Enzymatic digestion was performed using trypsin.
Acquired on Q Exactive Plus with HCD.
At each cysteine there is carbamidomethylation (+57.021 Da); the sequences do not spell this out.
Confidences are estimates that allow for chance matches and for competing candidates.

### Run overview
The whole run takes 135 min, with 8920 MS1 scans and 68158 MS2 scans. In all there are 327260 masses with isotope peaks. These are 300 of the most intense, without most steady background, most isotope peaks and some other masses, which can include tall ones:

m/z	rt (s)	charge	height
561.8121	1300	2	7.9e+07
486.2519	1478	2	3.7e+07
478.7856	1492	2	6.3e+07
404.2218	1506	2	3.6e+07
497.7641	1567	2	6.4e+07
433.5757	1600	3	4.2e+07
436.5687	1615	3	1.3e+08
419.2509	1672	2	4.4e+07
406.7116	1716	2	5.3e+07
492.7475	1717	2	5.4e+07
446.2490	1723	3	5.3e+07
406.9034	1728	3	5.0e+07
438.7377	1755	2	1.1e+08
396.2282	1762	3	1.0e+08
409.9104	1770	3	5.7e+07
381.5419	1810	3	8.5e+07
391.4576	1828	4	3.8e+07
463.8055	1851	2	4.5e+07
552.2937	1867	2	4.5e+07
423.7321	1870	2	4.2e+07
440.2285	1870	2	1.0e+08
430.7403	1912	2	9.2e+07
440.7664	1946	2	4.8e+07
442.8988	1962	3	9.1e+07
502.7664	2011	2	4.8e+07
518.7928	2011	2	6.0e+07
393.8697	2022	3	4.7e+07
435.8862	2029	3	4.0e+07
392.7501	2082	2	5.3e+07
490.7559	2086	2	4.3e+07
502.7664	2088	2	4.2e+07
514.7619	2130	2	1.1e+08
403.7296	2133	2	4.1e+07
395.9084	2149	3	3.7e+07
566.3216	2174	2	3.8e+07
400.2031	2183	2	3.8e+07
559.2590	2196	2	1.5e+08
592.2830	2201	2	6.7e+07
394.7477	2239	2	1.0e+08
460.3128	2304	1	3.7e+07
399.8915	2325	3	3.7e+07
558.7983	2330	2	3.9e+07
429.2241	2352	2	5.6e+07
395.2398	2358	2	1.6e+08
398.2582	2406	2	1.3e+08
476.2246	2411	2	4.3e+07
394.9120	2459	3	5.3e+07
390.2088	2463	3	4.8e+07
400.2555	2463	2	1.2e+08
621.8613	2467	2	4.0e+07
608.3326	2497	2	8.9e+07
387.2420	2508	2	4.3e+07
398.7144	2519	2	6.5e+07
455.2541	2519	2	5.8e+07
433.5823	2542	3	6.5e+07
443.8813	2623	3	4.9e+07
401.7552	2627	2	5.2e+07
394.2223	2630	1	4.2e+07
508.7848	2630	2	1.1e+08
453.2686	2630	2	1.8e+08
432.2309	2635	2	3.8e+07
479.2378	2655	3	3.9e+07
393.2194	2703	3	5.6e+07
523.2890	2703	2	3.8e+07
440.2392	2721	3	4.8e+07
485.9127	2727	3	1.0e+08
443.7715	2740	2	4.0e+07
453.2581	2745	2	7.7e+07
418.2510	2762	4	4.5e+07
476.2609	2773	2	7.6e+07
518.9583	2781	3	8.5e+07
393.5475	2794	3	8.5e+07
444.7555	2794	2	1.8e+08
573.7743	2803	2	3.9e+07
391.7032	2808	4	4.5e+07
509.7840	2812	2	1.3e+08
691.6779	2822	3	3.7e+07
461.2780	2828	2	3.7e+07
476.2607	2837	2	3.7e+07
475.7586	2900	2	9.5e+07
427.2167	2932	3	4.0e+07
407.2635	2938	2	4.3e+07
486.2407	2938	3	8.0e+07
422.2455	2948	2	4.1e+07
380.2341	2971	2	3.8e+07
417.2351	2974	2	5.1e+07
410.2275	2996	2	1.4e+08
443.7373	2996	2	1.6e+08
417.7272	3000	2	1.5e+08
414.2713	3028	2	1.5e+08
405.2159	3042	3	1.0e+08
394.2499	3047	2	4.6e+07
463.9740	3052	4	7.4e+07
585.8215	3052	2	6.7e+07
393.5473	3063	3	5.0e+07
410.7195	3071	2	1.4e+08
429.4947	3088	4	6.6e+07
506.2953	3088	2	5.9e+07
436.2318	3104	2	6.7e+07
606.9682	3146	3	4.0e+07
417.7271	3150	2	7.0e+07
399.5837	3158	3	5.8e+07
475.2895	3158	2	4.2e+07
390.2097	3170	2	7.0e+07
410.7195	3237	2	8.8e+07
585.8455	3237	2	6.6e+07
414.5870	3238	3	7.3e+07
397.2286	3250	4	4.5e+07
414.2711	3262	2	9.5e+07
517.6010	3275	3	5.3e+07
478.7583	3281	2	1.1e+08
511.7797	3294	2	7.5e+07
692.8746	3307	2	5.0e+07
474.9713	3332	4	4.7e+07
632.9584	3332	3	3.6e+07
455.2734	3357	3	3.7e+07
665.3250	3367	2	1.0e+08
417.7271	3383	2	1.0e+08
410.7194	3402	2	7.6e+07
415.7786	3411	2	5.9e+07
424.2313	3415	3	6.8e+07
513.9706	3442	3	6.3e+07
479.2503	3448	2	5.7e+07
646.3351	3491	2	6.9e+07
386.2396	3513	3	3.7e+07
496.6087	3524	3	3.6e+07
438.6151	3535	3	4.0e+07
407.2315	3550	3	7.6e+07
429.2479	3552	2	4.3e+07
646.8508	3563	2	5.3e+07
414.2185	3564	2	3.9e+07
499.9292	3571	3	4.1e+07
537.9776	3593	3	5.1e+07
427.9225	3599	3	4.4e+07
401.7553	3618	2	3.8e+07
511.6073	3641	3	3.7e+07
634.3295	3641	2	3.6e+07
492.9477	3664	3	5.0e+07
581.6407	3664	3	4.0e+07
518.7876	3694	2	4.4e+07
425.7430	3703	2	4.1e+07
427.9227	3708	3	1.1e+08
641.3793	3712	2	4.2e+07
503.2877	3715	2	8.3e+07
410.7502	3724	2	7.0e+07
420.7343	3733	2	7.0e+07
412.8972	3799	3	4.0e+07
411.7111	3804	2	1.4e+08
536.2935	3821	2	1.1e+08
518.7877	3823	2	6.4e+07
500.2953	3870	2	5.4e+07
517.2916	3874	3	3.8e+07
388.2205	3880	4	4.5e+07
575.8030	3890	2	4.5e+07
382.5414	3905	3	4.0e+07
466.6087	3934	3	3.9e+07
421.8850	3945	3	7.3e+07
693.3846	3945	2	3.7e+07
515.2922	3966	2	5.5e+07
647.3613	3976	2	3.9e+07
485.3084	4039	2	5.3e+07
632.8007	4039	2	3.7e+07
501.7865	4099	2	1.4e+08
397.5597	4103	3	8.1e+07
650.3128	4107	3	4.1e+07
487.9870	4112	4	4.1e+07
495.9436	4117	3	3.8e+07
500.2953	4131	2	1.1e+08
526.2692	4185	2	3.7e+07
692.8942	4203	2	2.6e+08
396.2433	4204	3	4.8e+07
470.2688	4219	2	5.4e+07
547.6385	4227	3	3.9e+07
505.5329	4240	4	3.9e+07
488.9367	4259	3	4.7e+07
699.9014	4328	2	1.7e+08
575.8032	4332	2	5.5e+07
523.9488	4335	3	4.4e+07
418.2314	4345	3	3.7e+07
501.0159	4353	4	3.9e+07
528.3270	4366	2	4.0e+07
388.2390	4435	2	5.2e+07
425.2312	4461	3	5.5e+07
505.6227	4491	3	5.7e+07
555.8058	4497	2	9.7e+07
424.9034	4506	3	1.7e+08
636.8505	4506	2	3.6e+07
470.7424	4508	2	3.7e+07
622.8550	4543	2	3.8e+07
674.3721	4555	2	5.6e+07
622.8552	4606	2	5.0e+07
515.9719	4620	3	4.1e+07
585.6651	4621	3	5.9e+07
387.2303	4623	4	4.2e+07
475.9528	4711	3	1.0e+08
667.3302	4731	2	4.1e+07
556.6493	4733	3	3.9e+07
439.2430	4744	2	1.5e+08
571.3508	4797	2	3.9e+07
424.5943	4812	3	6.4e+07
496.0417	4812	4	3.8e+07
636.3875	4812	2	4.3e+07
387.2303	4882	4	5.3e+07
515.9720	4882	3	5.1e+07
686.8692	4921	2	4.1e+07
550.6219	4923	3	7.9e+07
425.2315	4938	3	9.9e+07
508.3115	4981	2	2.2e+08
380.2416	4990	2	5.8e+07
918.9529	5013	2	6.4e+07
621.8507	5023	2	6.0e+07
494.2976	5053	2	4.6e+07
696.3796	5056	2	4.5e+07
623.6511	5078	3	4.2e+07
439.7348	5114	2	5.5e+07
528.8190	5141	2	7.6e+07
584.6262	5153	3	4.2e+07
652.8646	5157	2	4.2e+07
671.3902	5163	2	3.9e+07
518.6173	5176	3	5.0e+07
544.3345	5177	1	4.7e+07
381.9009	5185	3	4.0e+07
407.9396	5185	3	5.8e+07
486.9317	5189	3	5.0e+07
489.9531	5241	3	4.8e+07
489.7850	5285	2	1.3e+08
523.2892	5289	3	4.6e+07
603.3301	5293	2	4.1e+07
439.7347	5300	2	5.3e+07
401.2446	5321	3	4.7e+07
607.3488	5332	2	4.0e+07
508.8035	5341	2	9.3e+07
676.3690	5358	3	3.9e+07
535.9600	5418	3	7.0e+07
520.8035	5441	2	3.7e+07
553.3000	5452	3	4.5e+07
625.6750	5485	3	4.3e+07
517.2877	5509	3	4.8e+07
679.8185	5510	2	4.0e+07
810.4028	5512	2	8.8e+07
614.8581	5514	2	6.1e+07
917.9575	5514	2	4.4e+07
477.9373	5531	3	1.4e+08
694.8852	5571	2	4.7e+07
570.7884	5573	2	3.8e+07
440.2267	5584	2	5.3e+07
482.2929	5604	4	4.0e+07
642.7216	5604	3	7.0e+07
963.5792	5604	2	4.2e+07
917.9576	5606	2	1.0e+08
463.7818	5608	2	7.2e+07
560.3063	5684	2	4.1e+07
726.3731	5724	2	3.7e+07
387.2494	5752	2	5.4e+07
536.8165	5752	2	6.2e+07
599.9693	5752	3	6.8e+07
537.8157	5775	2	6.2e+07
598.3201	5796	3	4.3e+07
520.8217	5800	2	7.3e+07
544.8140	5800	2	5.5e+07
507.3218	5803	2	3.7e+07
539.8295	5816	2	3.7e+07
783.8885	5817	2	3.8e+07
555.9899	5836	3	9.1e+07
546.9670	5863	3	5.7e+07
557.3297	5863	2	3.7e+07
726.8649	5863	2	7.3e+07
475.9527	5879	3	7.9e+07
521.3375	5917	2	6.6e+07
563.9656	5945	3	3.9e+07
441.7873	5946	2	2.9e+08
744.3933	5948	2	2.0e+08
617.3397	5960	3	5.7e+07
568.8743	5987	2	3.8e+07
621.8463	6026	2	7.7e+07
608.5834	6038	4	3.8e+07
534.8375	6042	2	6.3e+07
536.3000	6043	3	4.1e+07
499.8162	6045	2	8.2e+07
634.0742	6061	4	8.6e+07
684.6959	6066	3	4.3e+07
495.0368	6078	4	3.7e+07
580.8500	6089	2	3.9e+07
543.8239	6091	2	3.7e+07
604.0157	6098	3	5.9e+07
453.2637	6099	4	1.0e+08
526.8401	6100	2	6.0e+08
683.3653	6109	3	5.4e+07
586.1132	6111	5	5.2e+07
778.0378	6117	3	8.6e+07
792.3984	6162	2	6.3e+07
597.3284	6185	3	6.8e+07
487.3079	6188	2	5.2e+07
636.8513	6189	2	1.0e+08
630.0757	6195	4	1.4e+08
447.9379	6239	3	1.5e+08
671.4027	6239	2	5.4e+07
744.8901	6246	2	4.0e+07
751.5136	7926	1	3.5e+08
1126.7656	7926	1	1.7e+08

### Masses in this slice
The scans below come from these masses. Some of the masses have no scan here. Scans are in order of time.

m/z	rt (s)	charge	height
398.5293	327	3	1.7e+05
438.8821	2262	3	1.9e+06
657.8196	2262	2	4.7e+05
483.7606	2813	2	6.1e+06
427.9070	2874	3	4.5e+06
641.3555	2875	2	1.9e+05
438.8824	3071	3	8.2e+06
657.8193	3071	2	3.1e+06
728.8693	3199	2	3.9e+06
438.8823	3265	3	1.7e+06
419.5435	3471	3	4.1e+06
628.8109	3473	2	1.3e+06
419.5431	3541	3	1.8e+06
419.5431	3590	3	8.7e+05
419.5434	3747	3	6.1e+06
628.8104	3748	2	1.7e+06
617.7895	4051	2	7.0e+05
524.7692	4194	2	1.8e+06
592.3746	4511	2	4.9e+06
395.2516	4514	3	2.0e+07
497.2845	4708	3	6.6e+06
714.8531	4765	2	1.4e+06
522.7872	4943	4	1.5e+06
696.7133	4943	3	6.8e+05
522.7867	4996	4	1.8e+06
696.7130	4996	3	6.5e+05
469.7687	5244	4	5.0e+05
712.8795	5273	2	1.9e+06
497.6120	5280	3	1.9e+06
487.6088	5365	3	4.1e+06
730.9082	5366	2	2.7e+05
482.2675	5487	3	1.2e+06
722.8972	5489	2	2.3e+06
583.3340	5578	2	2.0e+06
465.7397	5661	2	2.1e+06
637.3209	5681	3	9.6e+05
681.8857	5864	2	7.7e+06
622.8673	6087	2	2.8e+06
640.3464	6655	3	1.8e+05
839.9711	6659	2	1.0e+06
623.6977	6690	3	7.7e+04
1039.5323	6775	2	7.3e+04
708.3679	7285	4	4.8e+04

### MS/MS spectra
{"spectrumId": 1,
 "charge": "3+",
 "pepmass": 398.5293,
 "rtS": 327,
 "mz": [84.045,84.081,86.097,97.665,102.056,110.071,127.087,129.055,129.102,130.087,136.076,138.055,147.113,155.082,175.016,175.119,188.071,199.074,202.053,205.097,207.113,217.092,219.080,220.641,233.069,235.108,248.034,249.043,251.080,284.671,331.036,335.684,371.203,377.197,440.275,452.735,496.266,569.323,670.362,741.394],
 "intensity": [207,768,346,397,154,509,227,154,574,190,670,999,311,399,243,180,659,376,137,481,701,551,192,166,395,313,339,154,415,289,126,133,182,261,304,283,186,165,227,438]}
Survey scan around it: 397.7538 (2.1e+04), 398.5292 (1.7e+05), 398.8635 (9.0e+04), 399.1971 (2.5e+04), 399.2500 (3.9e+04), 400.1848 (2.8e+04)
Annotated peaks:
147.113,y1 +K
440.275,y3 +HR
220.641,y3++
569.323,y4 +E
670.362,y5 +T
335.684,y5++
741.394,y6 +A
371.203,y6++
452.735,y7++ +Y
219.080,b2 +AM[Oxidation]
129.102,y1-H2O
130.087,y1-NH3
155.082,b2-CH4SO
377.197,precursor-CH4SO+++
84.045,immonium E-H2O
84.081,immonium K-NH3
102.056,immonium E
110.071,immonium H
136.076,immonium Y
Call: AM[Oxidation]AYATEHRK
Certainty: confident
Competing matches: nothing close

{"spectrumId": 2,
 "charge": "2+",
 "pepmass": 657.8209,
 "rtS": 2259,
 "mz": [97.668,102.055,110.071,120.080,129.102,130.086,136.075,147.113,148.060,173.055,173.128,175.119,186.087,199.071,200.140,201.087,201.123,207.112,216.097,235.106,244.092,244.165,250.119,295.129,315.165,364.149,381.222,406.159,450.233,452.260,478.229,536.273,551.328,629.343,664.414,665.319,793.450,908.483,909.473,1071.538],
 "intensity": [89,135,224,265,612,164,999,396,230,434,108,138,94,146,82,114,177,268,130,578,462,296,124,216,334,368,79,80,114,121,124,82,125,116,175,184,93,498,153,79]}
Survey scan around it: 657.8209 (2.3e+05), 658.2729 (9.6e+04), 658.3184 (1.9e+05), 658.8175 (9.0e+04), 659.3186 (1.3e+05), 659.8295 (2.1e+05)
Annotated peaks:
147.113,y1 +K
244.165,y2 +P
381.222,y3 +H
452.260,y4 +A
551.328,y5 +V
664.414,y6 +L
793.450,y7 +E
908.483,y8 +D
1071.538,y9 +Y
536.273,y9++
173.055,b2 +DG
244.092,b3 +A
129.102,y1-H2O
130.086,y1-NH3
216.097,a3
207.112,internal AY-CO
235.106,internal AY
102.055,immonium E
110.071,immonium H
136.075,immonium Y
Call: DGAYDELVAHPK
Certainty: confident
Competing matches: nothing close

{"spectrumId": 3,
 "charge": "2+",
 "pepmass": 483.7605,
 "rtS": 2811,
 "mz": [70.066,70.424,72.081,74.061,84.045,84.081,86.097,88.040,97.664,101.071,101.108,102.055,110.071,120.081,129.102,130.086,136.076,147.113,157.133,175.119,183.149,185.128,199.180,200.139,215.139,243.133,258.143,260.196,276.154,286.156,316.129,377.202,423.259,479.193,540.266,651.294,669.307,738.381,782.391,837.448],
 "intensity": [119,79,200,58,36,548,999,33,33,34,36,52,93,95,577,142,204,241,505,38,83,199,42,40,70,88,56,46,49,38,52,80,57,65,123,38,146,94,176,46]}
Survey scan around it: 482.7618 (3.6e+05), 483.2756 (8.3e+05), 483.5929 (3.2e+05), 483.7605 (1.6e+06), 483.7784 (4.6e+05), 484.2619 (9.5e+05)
Annotated peaks:
147.113,y1 +K
276.154,y2 +E
377.202,y3 +T
540.266,y4 +Y
669.307,y5 +E
782.391,y6 +I
185.128,b2 +AL
129.102,y1-H2O
130.086,y1-NH3
258.143,y2-H2O
651.294,y5-H2O
157.133,a2
215.139,internal IE-CO
243.133,internal IE
74.061,immonium T
84.045,immonium E-H2O
84.081,immonium K-NH3
86.097,immonium L/I
101.108,immonium K
102.055,immonium E
136.076,immonium Y
Call: ALIEYTEK
Certainty: confident
Competing matches: nothing close

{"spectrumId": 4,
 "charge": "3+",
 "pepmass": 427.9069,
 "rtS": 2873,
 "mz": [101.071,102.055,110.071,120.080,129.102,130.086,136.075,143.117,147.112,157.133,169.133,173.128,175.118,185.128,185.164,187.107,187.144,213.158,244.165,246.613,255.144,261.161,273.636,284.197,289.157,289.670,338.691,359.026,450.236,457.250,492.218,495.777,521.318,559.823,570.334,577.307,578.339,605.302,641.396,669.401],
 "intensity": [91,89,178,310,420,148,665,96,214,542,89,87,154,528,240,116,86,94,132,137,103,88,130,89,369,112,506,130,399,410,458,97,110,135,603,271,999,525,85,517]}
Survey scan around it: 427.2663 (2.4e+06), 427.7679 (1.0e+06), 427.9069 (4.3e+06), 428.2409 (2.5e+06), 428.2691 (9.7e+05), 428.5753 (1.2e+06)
Annotated peaks:
147.112,y1 +K
521.318,y4 +AFR
261.161,y4++
578.339,y5 +G
289.670,y5++
559.823,y10++
492.218,b4
246.613,b4++
605.302,b5 +L
129.102,y1-H2O
130.086,y1-NH3
577.307,a5
120.080,immonium F
136.075,immonium Y
Call: YGRDLVGAFRK
Certainty: confident
Competing matches: nothing close

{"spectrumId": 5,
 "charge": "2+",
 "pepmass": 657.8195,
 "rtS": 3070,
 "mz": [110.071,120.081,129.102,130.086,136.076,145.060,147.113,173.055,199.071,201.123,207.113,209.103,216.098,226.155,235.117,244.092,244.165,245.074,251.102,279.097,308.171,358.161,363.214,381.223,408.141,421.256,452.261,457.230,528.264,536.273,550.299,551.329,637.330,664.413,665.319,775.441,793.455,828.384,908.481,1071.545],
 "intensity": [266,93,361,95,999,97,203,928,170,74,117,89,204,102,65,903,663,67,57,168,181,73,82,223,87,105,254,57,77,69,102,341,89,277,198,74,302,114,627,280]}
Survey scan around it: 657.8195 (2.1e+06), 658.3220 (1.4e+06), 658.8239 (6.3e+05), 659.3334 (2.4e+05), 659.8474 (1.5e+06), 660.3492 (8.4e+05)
Same precursor as scan 2, but 14 min later. The peaks in common include scan 2's y3, y4, y5, y6, y7, y8, y9 and y9++.
Annotated peaks:
147.113,y1 +K
244.165,y2 +P
381.223,y3 +H
452.261,y4 +A
551.329,y5 +V
664.413,y6 +L
793.455,y7 +E
908.481,y8 +D
1071.545,y9 +Y
536.273,y9++
173.055,b2 +DG
244.092,b3 +A
129.102,y1-H2O
130.086,y1-NH3
226.155,y2-H2O
363.214,y3-H2O
775.441,y7-H2O
145.060,a2
216.098,a3
209.103,internal AH
235.117,internal HP
245.074,internal DE
251.102,internal YD-CO
279.097,internal YD
308.171,internal VAH
358.161,internal DEL
408.141,internal YDE
421.256,internal LVAH
457.230,internal DELV
110.071,immonium H
136.076,immonium Y
Call: DGAYDELVAHPK
Certainty: confident
Competing matches: nothing close

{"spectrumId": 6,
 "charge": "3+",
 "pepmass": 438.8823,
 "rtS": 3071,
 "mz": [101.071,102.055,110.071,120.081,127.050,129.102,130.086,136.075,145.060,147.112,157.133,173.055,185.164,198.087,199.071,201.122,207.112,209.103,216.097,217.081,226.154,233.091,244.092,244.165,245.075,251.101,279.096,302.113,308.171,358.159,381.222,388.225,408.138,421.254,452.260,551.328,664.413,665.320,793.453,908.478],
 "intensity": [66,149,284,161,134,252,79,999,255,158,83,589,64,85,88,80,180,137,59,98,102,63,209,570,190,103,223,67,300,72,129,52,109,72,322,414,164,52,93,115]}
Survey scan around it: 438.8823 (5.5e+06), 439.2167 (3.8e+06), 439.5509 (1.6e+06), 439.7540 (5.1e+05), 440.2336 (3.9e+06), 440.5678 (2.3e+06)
Same neutral mass as scan 5, at another charge and at about the same time. Shared peaks include that scan's y1, y2, y3, y4, y5, y6, y7 and y8.
Annotated peaks:
147.112,y1 +K
244.165,y2 +P
381.222,y3 +H
452.260,y4 +A
551.328,y5 +V
664.413,y6 +L
793.453,y7 +E
908.478,y8 +D
173.055,b2 +DG
244.092,b3 +A
129.102,y1-H2O
130.086,y1-NH3
226.154,y2-H2O
388.225,y7-H2O++
145.060,a2
216.097,a3
209.103,internal AH
217.081,internal DE-CO
245.075,internal DE
251.101,internal YD-CO
279.096,internal YD
308.171,internal VAH
358.159,internal DEL
408.138,internal YDE
421.254,internal LVAH
102.055,immonium E
110.071,immonium H
136.075,immonium Y
Call: DGAYDELVAHPK
Certainty: confident
Competing matches: nothing close

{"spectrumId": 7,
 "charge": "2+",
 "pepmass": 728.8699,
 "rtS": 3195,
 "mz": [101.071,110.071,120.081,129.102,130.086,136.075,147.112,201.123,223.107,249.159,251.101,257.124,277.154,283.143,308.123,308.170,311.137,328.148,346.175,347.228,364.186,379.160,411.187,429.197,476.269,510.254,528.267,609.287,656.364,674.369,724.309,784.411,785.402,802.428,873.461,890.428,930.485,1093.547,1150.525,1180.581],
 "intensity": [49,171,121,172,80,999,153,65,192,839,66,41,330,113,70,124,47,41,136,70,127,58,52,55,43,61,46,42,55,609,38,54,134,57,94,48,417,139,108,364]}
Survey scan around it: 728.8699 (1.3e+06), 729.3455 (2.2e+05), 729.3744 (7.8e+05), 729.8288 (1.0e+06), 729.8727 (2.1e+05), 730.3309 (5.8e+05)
Annotated peaks:
147.112,y1 +K
347.228,y3 +TV
476.269,y4 +E
674.369,y6 +PT
802.428,y7 +Q
873.461,y8 +A
930.485,y9 +G
1093.547,y10 +Y
1180.581,y11 +S
277.154,b2 +YL
364.186,b3 +S
129.102,y1-H2O
130.086,y1-NH3
656.364,y6-H2O
784.411,y7-H2O
785.402,y7-NH3
346.175,b3-H2O
249.159,a2
201.123,internal LS
223.107,internal SY-CO
251.101,internal SY
257.124,internal GAQ
308.123,internal SYG
328.148,internal PTE
379.160,internal SYGA
429.197,internal PTET
528.267,internal PTETV
101.071,immonium Q
136.075,immonium Y
Call: YLSYGAQPTETVK
Certainty: confident
Competing matches: nothing close

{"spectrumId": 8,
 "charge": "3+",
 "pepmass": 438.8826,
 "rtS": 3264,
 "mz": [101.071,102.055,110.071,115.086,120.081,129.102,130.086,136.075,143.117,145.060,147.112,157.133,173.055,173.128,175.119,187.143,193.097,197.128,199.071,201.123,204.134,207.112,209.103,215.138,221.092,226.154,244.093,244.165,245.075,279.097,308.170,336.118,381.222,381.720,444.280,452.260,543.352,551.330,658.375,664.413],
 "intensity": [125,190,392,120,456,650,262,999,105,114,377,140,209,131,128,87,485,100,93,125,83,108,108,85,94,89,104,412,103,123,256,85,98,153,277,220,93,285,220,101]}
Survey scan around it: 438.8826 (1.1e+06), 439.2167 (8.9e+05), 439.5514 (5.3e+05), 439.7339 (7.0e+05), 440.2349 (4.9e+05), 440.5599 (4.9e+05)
The same precursor as scan 6, but 3 min later. The peaks in common include scan 6's b2, b3, y1, y2, y3, y4, y5 and y6.
Annotated peaks:
147.112,y1 +K
244.165,y2 +P
381.222,y3 +H
452.260,y4 +A
551.330,y5 +V
664.413,y6 +L
173.055,b2 +DG
244.093,b3 +A
129.102,y1-H2O
130.086,y1-NH3
226.154,y2-H2O
145.060,a2
209.103,internal AH
245.075,internal DE
279.097,internal YD
308.170,internal VAH
102.055,immonium E
110.071,immonium H
136.075,immonium Y
Call: DGAYDELVAHPK
Certainty: confident
Competing matches: nothing close

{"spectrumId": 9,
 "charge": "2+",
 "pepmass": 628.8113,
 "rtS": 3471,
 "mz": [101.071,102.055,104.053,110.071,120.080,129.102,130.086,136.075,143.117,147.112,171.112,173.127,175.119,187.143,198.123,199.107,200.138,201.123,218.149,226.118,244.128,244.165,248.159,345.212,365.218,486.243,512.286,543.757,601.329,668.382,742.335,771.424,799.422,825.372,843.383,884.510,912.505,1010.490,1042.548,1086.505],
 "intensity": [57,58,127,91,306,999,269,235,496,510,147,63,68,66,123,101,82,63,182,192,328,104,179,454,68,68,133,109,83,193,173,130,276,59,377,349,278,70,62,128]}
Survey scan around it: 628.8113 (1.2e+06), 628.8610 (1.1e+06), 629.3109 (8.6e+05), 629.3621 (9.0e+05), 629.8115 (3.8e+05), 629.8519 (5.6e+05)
Annotated peaks:
147.112,y1 +K
218.149,y2 +A
365.218,y3 +F
512.286,y4 +F
742.335,y6 +DD
843.383,y7 +T
486.243,y8++ +K
1086.505,y9 +D
543.757,y9++
171.112,b2 +GL
129.102,y1-H2O
130.086,y1-NH3
200.138,y2-H2O
201.123,y2-NH3
825.372,y7-H2O
143.117,a2
120.080,immonium F
Call: GLDKTDDFFAK
Certainty: confident
Competing matches: nothing close

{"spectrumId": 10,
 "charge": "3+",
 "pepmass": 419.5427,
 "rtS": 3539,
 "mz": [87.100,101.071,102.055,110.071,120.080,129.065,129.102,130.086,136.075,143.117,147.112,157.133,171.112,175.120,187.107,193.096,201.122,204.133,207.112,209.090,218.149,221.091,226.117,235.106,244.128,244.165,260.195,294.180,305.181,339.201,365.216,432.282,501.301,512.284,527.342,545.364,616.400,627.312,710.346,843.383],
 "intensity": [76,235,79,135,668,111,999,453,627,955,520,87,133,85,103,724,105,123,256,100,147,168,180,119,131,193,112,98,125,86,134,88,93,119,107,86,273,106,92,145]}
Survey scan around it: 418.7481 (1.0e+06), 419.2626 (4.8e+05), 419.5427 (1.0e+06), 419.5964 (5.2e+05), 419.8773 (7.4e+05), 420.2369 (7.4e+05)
Same neutral mass as scan 9, in a different charge state. The peaks in common include scan 9's b2, y1, y2, y3, y4 and y7.
Annotated peaks:
147.112,y1 +K
218.149,y2 +A
365.216,y3 +F
512.284,y4 +F
627.312,y5 +D
843.383,y7 +TD
171.112,b2 +GL
129.102,y1-H2O
130.086,y1-NH3
201.122,y2-NH3
143.117,a2
120.080,immonium F
Call: GLDKTDDFFAK
Certainty: confident
Competing matches: nothing close

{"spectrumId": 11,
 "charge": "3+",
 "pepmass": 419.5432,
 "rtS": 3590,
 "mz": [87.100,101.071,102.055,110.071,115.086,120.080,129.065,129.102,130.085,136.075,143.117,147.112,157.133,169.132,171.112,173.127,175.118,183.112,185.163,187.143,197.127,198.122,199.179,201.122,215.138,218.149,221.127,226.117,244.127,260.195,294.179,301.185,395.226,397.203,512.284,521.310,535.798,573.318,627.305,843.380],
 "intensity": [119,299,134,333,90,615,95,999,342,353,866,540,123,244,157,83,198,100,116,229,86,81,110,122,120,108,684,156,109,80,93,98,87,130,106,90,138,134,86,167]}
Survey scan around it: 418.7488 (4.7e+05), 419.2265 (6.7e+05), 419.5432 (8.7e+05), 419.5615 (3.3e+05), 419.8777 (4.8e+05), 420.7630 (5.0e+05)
The same neutral mass as scan 9, in a different charge state, but 2 min later. Shared peaks include that scan's b2, y1, y2, y4 and y7.
Annotated peaks:
147.112,y1 +K
218.149,y2 +A
183.112,y3++ +F
512.284,y4 +F
627.305,y5 +D
843.380,y7 +TD
171.112,b2 +GL
129.102,y1-H2O
130.085,y1-NH3
201.122,y2-NH3
397.203,b4-NH3
143.117,a2
120.080,immonium F
Call: GLDKTDDFFAK
Certainty: confident
Competing matches: nothing close

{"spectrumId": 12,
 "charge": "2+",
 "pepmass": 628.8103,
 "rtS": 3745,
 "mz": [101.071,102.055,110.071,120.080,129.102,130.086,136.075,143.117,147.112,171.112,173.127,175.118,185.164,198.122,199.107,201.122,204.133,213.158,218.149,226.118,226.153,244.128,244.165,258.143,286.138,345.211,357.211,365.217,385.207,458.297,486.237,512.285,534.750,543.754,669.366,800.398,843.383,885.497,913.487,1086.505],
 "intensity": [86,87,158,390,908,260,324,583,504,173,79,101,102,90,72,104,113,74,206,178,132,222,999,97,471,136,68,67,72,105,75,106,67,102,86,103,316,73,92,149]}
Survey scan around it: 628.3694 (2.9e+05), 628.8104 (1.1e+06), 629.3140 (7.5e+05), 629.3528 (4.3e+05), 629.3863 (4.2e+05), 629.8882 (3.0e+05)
The same neutral mass as scan 10, at another charge, but 3 min later. The peaks in common include scan 10's b2, y1, y2, y3, y4 and y7.
Annotated peaks:
147.112,y1 +K
218.149,y2 +A
365.217,y3 +F
512.285,y4 +F
843.383,y7 +TDD
1086.505,y9 +DK
543.754,y9++
171.112,b2 +GL
286.138,b3 +D
258.143,b5++ +KT
129.102,y1-H2O
130.086,y1-NH3
201.122,y2-NH3
534.750,y9-H2O++
143.117,a2
244.128,internal DK
357.211,internal LDK
120.080,immonium F
Call: GLDKTDDFFAK
Certainty: confident
Competing matches: nothing close

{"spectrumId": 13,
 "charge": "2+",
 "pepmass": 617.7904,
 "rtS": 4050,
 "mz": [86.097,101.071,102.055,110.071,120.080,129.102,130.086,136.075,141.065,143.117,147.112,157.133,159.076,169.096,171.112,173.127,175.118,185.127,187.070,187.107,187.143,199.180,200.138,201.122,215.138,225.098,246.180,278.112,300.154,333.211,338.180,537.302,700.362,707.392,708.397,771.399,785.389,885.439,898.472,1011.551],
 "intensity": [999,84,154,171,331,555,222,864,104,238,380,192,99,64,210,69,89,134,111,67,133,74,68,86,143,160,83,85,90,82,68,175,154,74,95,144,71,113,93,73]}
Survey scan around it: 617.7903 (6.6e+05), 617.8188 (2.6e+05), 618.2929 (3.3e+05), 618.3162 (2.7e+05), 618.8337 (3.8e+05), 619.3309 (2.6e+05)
Annotated peaks:
147.112,y1 +K
246.180,y2 +V
333.211,y3 +S
537.302,y5 +GF
700.362,y6 +Y
771.399,y7 +A
885.439,y8 +N
187.070,b2 +AD
129.102,y1-H2O
130.086,y1-NH3
159.076,a2
120.080,immonium F
136.075,immonium Y
Call: ADYNAYGFSVK
Certainty: confident
Competing matches: nothing close

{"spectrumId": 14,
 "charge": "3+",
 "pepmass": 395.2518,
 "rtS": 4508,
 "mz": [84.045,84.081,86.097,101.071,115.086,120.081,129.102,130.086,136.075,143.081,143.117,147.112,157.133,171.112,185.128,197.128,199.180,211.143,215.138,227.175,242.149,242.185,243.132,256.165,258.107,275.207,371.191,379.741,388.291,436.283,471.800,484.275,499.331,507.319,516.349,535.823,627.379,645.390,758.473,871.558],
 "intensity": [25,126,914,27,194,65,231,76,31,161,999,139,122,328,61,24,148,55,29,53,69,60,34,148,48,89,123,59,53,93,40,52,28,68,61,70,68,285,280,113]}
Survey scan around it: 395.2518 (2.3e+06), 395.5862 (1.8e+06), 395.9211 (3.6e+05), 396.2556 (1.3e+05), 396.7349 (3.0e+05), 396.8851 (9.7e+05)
Annotated peaks:
147.112,y1 +K
275.207,y2 +K
388.291,y3 +L
516.349,y4 +Q
645.390,y5 +E
758.473,y6 +I
379.741,y6++
871.558,y7 +L
436.283,y7++
471.800,y8++ +A
507.319,y9++ +A
171.112,b2 +AV
242.149,b3 +A
129.102,y1-H2O
130.086,y1-NH3
627.379,y5-H2O
143.117,a2
115.086,internal AA-CO
143.081,internal AA
157.133,internal AL-CO
185.128,internal AL
199.180,internal LI-CO
215.138,internal IE-CO
227.175,internal LI
242.185,internal LK
243.132,internal IE
256.165,internal AAL
258.107,internal EQ
371.191,internal IEQ
484.275,internal LIEQ
84.045,immonium E-H2O
84.081,immonium K-NH3
86.097,immonium L/I
101.071,immonium Q
Call: AVAALIEQLKK
Certainty: confident
Competing matches: nothing close

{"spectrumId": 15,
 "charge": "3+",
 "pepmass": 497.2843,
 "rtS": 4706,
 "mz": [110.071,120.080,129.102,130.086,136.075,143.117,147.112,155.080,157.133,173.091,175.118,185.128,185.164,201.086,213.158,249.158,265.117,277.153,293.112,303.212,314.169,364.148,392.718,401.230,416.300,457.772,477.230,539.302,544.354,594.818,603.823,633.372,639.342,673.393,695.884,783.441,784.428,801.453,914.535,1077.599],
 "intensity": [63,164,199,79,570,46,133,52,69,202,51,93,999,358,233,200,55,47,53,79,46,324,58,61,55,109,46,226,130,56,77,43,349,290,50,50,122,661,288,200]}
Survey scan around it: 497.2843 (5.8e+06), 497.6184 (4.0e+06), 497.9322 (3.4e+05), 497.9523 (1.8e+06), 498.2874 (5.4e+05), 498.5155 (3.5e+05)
Annotated peaks:
147.112,y1 +K
303.212,y2 +R
416.300,y3 +L
544.354,y4 +Q
673.393,y5 +E
801.453,y6 +Q
401.230,y6++
914.535,y7 +I
457.772,y7++
1077.599,y8 +Y
539.302,y8++
603.823,y9++ +E
639.342,y10++ +A
695.884,y11++ +I
213.158,b2 +VI
129.102,y1-H2O
130.086,y1-NH3
783.441,y6-H2O
784.428,y6-NH3
392.718,y6-NH3++
594.818,y9-H2O++
185.164,a2
157.133,internal IA-CO
173.091,internal AE-CO
185.128,internal IA
201.086,internal AE
249.158,internal YI-CO
265.117,internal EY-CO
277.153,internal YI
293.112,internal EY
314.169,internal IAE
364.148,internal AEY
477.230,internal IAEY
136.075,immonium Y
Call: VIAEYIQEQLRK
Certainty: confident
Competing matches: nothing close

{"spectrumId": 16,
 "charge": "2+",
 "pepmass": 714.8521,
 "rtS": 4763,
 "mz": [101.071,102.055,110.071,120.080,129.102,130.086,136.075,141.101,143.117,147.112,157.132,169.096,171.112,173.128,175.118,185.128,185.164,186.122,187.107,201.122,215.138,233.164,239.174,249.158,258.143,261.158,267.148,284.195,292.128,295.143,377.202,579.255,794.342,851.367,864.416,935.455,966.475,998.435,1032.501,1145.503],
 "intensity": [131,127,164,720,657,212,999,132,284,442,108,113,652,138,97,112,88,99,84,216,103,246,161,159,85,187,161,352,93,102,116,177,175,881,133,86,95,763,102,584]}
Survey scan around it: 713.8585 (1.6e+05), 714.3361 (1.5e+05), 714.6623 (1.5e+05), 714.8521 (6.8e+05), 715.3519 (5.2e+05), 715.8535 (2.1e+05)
Annotated peaks:
147.112,y1 +K
377.202,y3 +TE
579.255,y5 +SD
794.342,y7 +SQ
851.367,y8 +G
998.435,y9 +F
1145.503,y10 +F
171.112,b2 +VA
284.195,b3 +I
129.102,y1-H2O
130.086,y1-NH3
258.143,y2-H2O
143.117,a2
157.132,internal AI-CO
185.128,internal AI
233.164,internal IF-CO
261.158,internal IF
267.148,internal FF-CO
292.128,internal FGS
295.143,internal FF
101.071,immonium Q
102.055,immonium E
120.080,immonium F
Call: VAIFFGSQSDTEK
Certainty: confident
Competing matches: nothing close

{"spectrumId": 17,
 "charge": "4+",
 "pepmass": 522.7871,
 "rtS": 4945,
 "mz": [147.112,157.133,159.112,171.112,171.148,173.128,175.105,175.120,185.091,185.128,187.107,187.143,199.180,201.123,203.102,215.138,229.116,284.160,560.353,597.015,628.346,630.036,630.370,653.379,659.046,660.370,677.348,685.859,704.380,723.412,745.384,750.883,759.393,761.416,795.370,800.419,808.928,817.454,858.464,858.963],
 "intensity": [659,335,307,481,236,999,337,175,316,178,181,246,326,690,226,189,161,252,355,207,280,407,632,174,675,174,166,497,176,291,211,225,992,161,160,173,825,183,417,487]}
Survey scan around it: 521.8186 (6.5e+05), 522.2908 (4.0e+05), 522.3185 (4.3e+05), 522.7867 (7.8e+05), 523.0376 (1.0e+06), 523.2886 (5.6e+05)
Annotated peaks:
147.112,y1 +K
560.353,y5
723.412,y6 +Y
628.346,y11++
685.859,y12++ +D
759.393,y13++ +F
808.928,y14++ +V
858.464,y15++ +V
171.112,b2 +GI
677.348,y12-NH3++
750.883,y13-NH3++
800.419,y14-NH3++
858.963,y15++ isotope
Call: GITTVVFDRGGYVYTGRVK
Certainty: confident
Competing matches: nothing close

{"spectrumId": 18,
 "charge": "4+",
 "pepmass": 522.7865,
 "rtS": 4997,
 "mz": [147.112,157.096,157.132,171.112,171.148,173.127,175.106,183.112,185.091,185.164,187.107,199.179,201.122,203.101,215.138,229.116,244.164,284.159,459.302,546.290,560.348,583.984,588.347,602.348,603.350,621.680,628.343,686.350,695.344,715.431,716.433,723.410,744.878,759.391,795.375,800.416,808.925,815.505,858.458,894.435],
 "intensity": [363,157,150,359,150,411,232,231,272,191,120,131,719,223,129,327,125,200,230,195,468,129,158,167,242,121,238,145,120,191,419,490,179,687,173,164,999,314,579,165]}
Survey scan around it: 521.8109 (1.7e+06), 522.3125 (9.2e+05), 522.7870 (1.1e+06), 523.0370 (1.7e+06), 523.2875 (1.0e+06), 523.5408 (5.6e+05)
Same precursor as scan 17. Shared peaks include scan 17's b2, y1, y5, y6, y11++, y13++, y14++ and y15++.
Annotated peaks:
147.112,y1 +K
459.302,y4 +GRV
560.348,y5 +T
723.410,y6 +Y
628.343,y11++
759.391,y13++ +FD
808.925,y14++ +V
858.458,y15++ +V
171.112,b2 +GI
800.416,y14-NH3++
244.164,a3
173.127,internal TV-CO
175.106,internal TT-CO
183.112,internal TV-H2O
185.091,internal TT-H2O
201.122,internal TV
203.101,internal TT
215.138,internal IT
Call: GITTVVFDRGGYVYTGRVK
Certainty: confident
Competing matches: nothing close

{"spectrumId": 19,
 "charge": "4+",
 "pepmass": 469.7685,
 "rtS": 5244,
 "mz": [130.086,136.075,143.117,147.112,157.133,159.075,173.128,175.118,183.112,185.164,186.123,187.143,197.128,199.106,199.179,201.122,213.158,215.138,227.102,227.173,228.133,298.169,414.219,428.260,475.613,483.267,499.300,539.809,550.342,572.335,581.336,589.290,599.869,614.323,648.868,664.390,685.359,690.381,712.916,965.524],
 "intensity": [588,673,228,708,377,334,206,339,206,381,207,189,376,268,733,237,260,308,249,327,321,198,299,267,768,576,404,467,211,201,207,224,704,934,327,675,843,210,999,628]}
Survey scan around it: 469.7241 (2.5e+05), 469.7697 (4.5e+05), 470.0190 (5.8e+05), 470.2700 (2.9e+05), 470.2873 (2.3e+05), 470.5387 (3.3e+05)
Annotated peaks:
147.112,y1 +K
965.524,y8
483.267,y8++
539.809,y9++ +L
428.260,b4
499.300,b5 +A
614.323,b6 +D
685.359,b7 +A
130.086,y1-NH3
Call: LRASADAILN[Deamidated]SFKLVEK
Certainty: leaning
Competing matches: nothing close

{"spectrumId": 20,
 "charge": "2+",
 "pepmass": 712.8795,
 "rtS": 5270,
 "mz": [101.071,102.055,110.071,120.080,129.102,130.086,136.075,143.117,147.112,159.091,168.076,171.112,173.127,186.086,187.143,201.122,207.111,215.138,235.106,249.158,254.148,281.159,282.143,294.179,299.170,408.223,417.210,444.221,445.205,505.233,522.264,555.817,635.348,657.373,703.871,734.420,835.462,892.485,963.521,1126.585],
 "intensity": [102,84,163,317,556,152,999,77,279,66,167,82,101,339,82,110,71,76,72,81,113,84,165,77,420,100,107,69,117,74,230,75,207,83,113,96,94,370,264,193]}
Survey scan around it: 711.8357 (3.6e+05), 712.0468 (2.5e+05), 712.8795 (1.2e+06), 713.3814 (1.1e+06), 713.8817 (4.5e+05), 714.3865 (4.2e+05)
Annotated peaks:
147.112,y1 +K
294.179,y2 +F
408.223,y3 +N
522.264,y4 +N
635.348,y5 +I
734.420,y6 +V
835.462,y7 +T
892.485,y8 +G
963.521,y9 +A
1126.585,y10 +Y
186.086,b2 +QG
299.170,b3 +I
129.102,y1-H2O
130.086,y1-NH3
505.233,y4-NH3
168.076,b2-H2O
281.159,b3-H2O
282.143,b3-NH3
444.221,b4-H2O
445.205,b4-NH3
101.071,a1
703.871,precursor-H2O++
143.117,internal GI-CO
171.112,internal GI
173.127,internal TV-CO
201.122,internal TV
207.111,internal YA-CO
235.106,internal YA
120.080,immonium F
136.075,immonium Y
Call: QGIYAGTVINNFK
Certainty: confident
Competing matches: nothing close

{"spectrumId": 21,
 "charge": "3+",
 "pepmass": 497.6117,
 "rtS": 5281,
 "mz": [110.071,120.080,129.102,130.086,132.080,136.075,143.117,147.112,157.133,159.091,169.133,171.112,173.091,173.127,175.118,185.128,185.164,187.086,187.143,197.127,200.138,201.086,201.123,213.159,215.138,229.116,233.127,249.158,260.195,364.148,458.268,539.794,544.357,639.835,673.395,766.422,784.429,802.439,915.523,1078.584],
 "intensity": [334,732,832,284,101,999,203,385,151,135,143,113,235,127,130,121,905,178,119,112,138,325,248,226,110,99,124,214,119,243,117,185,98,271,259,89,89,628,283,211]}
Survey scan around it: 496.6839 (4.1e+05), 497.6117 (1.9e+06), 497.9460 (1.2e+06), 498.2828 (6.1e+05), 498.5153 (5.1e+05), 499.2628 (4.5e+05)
Compared with scan 15, this peptide measures about 0.98 Da heavier. The peaks in common include scan 15's b2, y1, y4 and y5. Shifted by that mass, divided by the ion's charge: scan 15's y6 to 802.439, y7 to 915.523, y7++ to 458.268, y8 to 1078.584, y8++ to 539.794.
Annotated peaks:
147.112,y1 +K
544.357,y4 +QLR
673.395,y5 +E
802.439,y6 +Q[Deamidated]
915.523,y7 +I
458.268,y7++
1078.584,y8 +Y
539.794,y8++
639.835,y10++ +AE
213.159,b2 +VI
129.102,y1-H2O
130.086,y1-NH3
200.138,y3-NH3++
784.429,y6-H2O
185.164,a2
157.133,internal IA-CO
173.091,internal AE-CO
185.128,internal IA
201.086,internal AE
364.148,internal AEY
136.075,immonium Y
Call: VIAEYIQ[Deamidated]EQLRK
Certainty: confident
Competing matches: nothing close

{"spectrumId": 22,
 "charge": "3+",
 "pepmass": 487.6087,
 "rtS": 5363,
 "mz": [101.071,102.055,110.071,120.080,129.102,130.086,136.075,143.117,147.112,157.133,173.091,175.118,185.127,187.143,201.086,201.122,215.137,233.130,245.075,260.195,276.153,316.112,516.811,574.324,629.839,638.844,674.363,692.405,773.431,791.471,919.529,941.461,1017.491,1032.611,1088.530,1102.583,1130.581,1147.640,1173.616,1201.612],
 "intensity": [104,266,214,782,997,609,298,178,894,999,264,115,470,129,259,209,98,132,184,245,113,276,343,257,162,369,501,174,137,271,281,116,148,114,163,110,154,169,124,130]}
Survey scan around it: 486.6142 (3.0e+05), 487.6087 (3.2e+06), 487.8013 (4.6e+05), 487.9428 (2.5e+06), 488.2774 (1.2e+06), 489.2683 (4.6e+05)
Annotated peaks:
147.112,y1 +K
260.195,y2 +L
692.405,y5 +REF
791.471,y6 +V
919.529,y7 +Q
1032.611,y8 +L
516.811,y8++
1147.640,y9 +D
574.324,y9++
638.844,y10++ +E
674.363,y11++ +A
185.127,b2 +LA
1201.612,b10
129.102,y1-H2O
130.086,y1-NH3
629.839,y10-H2O++
157.133,a2
1173.616,a10
173.091,internal AE-CO
201.086,internal AE
245.075,internal ED
316.112,internal AED
101.071,immonium Q
102.055,immonium E
120.080,immonium F
Call: LAEDLQVREFLK
Certainty: confident
Competing matches: nothing close

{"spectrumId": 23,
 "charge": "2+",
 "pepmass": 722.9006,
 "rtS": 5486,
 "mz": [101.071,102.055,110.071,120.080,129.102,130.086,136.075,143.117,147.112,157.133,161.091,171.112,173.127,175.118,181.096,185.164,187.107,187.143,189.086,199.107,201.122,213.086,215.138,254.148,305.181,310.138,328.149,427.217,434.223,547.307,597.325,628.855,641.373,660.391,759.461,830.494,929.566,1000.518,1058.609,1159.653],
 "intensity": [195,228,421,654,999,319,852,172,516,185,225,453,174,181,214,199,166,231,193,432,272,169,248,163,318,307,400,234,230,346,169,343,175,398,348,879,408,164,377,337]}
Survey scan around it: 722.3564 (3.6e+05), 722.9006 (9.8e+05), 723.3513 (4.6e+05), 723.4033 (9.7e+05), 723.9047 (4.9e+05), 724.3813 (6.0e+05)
Annotated peaks:
147.112,y1 +K
305.181,y3 +TG
434.223,y4 +E
547.307,y5 +I
660.391,y6 +I
759.461,y7 +V
830.494,y8 +A
929.566,y9 +V
1058.609,y10 +E
1159.653,y11 +T
628.855,y12++ +P
189.086,b2 +TS
129.102,y1-H2O
130.086,y1-NH3
187.107,y2-NH3
161.091,a2
143.117,internal VA-CO
171.112,internal VA
181.096,internal PT-H2O
199.107,internal PT
310.138,internal PTE-H2O
328.149,internal PTE
427.217,internal PTEV
597.325,internal PTEVAV
102.055,immonium E
Call: TSPTEVAVIIETGK
Certainty: confident
Competing matches: nothing close

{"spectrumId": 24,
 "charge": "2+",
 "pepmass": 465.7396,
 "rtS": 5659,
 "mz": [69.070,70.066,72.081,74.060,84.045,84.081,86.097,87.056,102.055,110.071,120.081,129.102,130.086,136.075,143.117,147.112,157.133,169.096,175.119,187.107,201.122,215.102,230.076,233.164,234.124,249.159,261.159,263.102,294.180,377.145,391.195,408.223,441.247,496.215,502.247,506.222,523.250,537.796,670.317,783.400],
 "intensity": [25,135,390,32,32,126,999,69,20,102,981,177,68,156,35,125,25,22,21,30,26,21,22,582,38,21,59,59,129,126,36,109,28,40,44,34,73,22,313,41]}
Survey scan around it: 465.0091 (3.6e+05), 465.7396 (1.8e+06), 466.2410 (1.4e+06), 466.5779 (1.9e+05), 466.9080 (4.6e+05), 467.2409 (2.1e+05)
Annotated peaks:
147.112,y1 +K
294.180,y2 +F
670.317,y5 +FDN
783.400,y6 +I
261.159,b2 +FI
408.223,b3 +F
523.250,b4 +D
129.102,y1-H2O
130.086,y1-NH3
391.195,y3-NH3
506.222,y4-NH3
233.164,a2
230.076,internal DN
263.102,internal FD
377.145,internal FDN
84.081,immonium K-NH3
86.097,immonium L/I
87.056,immonium N
120.081,immonium F
Call: FIFDNFK
Certainty: fairly confident
Competing matches: nothing close

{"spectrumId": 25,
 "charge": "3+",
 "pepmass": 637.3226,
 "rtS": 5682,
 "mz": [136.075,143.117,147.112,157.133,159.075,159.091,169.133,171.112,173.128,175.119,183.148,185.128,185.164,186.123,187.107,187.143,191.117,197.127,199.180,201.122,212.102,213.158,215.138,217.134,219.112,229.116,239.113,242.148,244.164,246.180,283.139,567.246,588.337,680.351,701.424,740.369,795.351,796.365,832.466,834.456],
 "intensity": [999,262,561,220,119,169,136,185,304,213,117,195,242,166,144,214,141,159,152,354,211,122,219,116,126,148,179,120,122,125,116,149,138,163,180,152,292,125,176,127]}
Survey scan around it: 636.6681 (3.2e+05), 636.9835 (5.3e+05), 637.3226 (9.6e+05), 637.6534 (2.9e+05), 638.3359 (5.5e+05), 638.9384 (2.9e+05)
Annotated peaks:
147.112,y1 +K
246.180,y2 +V
588.337,y5 +DVQ
701.424,y6 +L
832.466,y7 +M
239.113,b2 +TH
567.246,b6
795.351,b8 +ID
283.139,internal PNA
Call: THGGVDIDPNAMLDVQVK via the M+1 peak
Certainty: fairly confident
Competing matches: nothing close

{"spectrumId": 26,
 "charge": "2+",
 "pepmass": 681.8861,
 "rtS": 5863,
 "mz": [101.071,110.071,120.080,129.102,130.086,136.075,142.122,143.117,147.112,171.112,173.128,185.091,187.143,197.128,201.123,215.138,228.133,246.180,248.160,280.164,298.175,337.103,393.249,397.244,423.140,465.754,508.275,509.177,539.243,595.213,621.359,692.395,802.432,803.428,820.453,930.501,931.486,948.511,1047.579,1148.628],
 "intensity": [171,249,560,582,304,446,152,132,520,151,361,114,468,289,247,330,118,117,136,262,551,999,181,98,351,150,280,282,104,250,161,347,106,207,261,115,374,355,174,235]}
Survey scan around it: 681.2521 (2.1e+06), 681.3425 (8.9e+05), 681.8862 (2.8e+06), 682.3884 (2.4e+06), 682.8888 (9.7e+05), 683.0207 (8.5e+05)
Annotated peaks:
147.112,y1 +K
246.180,y2 +V
393.249,y3 +F
508.275,y4 +D
621.359,y5 +I
692.395,y6 +A
820.453,y7 +Q
948.511,y8 +Q
1047.579,y9 +V
1148.628,y10 +T
215.138,b2 +IT
129.102,y1-H2O
130.086,y1-NH3
803.428,y7-NH3
930.501,y8-H2O
931.486,y8-NH3
465.754,y8-H2O++
197.128,b2-H2O
298.175,b3-H2O
397.244,b4-H2O
187.143,a2
173.128,internal TV-CO
201.123,internal TV
228.133,internal VQ
101.071,immonium Q
120.080,immonium F
Call: ITTVQQAIDFVK
Certainty: confident
Competing matches: nothing close

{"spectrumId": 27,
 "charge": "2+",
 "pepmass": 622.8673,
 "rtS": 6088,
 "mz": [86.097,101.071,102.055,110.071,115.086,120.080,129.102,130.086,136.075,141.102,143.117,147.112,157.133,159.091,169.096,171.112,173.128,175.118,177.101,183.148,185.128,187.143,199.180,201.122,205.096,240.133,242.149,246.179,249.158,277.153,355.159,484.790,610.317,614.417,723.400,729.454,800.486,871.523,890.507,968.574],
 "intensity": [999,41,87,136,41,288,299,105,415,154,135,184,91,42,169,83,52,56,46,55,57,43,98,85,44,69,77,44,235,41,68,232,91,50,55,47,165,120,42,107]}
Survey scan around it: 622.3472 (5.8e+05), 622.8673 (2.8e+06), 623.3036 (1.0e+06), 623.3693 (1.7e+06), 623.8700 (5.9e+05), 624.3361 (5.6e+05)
Annotated peaks:
147.112,y1 +K
246.179,y2 +V
614.417,y6
729.454,y7 +D
800.486,y8 +A
871.523,y9 +A
968.574,y10 +P
484.790,y10++
277.153,b2 +LY
129.102,y1-H2O
130.086,y1-NH3
249.158,a2
141.102,internal PA-CO
157.133,internal AL-CO
169.096,internal PA
185.128,internal AL
240.133,internal PAA
355.159,internal PAAD
86.097,immonium L/I
136.075,immonium Y
Call: LYPAADALALVK
Certainty: confident
Competing matches: nothing close

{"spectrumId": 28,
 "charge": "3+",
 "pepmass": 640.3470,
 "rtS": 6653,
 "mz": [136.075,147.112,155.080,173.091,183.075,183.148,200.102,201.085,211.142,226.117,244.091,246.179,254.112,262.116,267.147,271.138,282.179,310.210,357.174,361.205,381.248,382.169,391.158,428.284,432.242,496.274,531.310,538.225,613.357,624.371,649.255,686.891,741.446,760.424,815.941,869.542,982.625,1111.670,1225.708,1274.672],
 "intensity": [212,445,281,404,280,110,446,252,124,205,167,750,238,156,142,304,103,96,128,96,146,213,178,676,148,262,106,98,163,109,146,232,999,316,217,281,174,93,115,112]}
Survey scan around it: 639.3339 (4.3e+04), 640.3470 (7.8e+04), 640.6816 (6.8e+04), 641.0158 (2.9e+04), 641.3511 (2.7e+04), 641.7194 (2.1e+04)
Annotated peaks:
147.112,y1 +K
246.179,y2 +V
361.205,y3 +D
432.242,y4 +A
531.310,y5 +V
741.446,y7 +PL
869.542,y8 +K
982.625,y9 +L
1111.670,y10 +E
1225.708,y11 +N
613.357,y11++
686.891,y12++ +F
760.424,y13++ +F
201.085,b2 +EA
815.941,y14-NH3++
183.075,b2-H2O
254.112,b3-H2O
382.169,b4-H2O
173.091,a2
183.148,internal PL-CO
200.102,internal AQ
211.142,internal PL
244.091,internal NE
262.116,internal FN
271.138,internal AAQ
310.210,internal PLV
357.174,internal NEL
381.248,internal PLVA
391.158,internal FNE
496.274,internal PLVAD
538.225,internal FFNE
Call: EAAQFFNELKPLVADVK
Certainty: confident
Competing matches: nothing close

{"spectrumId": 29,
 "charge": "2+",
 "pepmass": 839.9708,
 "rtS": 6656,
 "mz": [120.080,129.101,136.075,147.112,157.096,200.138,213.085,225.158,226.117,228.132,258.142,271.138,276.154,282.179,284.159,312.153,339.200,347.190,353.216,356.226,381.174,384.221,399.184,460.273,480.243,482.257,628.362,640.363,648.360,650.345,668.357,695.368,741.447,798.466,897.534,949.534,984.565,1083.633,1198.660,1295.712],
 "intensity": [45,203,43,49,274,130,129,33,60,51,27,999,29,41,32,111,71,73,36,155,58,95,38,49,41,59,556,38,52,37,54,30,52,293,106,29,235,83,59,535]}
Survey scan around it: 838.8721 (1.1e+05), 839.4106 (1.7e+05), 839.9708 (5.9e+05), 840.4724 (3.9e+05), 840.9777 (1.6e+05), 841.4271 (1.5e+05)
Annotated peaks:
147.112,y1 +K
276.154,y2 +E
347.190,y3 +A
460.273,y4 +L
628.362,y6 +PA
741.447,y7 +L
798.466,y8 +G
897.534,y9 +V
984.565,y10 +S
1083.633,y11 +V
1198.660,y12 +D
1295.712,y13 +P
648.360,y13++
157.096,b2 +GV
271.138,b3 +N
384.221,b4 +L
695.368,b7 +PDV
258.142,y2-H2O
129.101,a2
356.226,a4
200.138,internal NL-CO
213.085,internal PD
228.132,internal NL
282.179,internal LPA
312.153,internal PDV
339.200,internal GLPA
353.216,internal PALA
399.184,internal PDVS
482.257,internal PALAE
Call: GVNLPDVSVGLPALAEK
Certainty: confident
Competing matches: nothing close

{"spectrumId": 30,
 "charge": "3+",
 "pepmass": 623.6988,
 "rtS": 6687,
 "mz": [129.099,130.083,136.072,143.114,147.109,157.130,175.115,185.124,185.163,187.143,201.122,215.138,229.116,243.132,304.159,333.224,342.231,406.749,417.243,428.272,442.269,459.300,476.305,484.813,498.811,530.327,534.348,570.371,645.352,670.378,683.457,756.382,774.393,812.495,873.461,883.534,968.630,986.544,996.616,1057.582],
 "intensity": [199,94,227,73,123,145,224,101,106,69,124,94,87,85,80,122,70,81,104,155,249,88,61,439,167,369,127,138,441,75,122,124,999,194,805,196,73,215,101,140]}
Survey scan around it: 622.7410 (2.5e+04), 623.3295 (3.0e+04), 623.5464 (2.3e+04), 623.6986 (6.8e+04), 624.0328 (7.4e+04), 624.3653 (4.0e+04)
Annotated peaks:
175.115,y1 +R
304.159,y2 +E
417.243,y3 +I
530.327,y4 +L
645.352,y5 +D
774.393,y6 +E
873.461,y7 +V
986.544,y8 +L
1057.582,y9 +A
215.138,b2 +IT
570.371,b5 +RAK
683.457,b6 +L
342.231,b6++
812.495,b7 +E
406.749,b7++
883.534,b8 +A
996.616,b9 +L
498.811,b9++
670.378,b12++ +VED
756.382,y6-H2O
333.224,b6-H2O++
187.143,a2
201.122,internal VE-CO
229.116,internal VE
243.132,internal LE
Call: ITRAKLEALVEDLIER
Certainty: confident
Competing matches: nothing close

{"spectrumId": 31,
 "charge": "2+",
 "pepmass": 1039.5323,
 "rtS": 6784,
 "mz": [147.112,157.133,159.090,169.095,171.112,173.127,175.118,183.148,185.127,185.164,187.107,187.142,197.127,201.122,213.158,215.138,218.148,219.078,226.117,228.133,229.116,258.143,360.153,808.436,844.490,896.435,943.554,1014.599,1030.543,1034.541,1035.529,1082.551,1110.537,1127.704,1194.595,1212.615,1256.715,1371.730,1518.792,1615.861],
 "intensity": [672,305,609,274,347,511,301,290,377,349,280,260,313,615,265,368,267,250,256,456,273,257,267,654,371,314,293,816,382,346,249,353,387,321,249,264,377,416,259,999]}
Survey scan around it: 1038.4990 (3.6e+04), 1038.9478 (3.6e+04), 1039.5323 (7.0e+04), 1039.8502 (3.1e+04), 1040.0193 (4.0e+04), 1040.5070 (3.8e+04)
Annotated peaks:
147.112,y1 +K
844.490,y7
943.554,y8 +V
1014.599,y9 +A
1256.715,y11 +EI
1371.730,y12 +D
1518.792,y13 +F
1615.861,y14 +P
808.436,y14++
360.153,internal PFD
Call: M[Oxidation]SINPFDEIAVEEAVRLK via the M+1 peak
Certainty: leaning
Competing matches: M[Oxidation]SIN[Deamidated]PFDEIAVEEAVRLK, doubtful
The extra dalton could be deamidation or an isotope peak.

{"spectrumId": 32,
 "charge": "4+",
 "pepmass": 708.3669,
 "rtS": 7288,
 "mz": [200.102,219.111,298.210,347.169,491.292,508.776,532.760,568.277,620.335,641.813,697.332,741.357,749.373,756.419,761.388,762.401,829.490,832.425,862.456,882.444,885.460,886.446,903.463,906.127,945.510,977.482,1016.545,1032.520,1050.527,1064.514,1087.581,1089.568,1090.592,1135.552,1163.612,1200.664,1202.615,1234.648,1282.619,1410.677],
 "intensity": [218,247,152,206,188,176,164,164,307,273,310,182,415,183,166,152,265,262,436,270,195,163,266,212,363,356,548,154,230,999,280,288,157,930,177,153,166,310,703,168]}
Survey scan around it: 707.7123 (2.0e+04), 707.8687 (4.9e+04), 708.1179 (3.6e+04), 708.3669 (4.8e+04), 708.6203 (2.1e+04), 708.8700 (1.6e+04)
Annotated peaks:
491.292,y4
620.335,y5 +E
749.373,y6 +E
862.456,y7 +L
977.482,y8 +D
1064.514,y9 +S
532.760,y9++
1135.552,y10 +A
568.277,y10++
1282.619,y11 +F
641.813,y11++
1410.677,y12 +Q
741.357,y13++ +A
298.210,b3 +IAL
945.510,b8
1200.664,b11 +LAA
697.332,y12-NH3++
200.102,internal AQ
219.111,internal AF
347.169,internal FAQ
Call: IALAQYRELAAFAQFASDLEESTRK via the M+2 peak
Certainty: leaning
Competing matches: IALAQYREALAFAQFASDLEESTRK via the M+2 peak, doubtful
The peaks leave doubt about the order of one residue pair.

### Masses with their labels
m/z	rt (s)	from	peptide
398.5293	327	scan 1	AM[Oxidation]AYATEHRK
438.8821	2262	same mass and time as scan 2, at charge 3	DGAYDELVAHPK
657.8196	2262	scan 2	DGAYDELVAHPK
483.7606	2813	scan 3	ALIEYTEK
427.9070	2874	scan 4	YGRDLVGAFRK
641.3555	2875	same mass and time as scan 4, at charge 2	YGRDLVGAFRK
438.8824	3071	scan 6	DGAYDELVAHPK
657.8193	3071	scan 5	DGAYDELVAHPK
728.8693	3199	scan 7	YLSYGAQPTETVK
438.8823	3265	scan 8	DGAYDELVAHPK
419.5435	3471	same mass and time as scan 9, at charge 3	GLDKTDDFFAK
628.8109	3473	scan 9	GLDKTDDFFAK
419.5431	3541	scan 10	GLDKTDDFFAK
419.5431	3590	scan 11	GLDKTDDFFAK
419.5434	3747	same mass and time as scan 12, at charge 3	GLDKTDDFFAK
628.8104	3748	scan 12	GLDKTDDFFAK
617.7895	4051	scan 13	ADYNAYGFSVK
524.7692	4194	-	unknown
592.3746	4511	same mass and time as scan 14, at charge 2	AVAALIEQLKK
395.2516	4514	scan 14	AVAALIEQLKK
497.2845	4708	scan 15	VIAEYIQEQLRK
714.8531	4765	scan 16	VAIFFGSQSDTEK
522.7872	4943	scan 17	GITTVVFDRGGYVYTGRVK
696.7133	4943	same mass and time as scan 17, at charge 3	GITTVVFDRGGYVYTGRVK
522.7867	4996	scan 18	GITTVVFDRGGYVYTGRVK
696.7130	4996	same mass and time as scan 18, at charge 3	GITTVVFDRGGYVYTGRVK
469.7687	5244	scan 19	LRASADAILN[Deamidated]SFKLVEK (uncertain)
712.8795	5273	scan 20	QGIYAGTVINNFK
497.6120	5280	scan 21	VIAEYIQ[Deamidated]EQLRK
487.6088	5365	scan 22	LAEDLQVREFLK
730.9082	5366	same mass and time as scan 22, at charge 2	LAEDLQVREFLK
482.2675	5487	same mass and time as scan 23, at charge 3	TSPTEVAVIIETGK
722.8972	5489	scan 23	TSPTEVAVIIETGK
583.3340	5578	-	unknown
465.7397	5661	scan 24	FIFDNFK
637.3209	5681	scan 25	THGGVDIDPNAMLDVQVK via the M+1 peak
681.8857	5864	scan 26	ITTVQQAIDFVK
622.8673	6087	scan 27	LYPAADALALVK
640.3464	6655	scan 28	EAAQFFNELKPLVADVK
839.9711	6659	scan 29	GVNLPDVSVGLPALAEK
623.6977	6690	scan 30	ITRAKLEALVEDLIER
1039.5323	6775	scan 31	M[Oxidation]SINPFDEIAVEEAVRLK via the M+1 peak (uncertain)
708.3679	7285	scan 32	IALAQYRELAAFAQFASDLEESTRK via the M+2 peak (uncertain)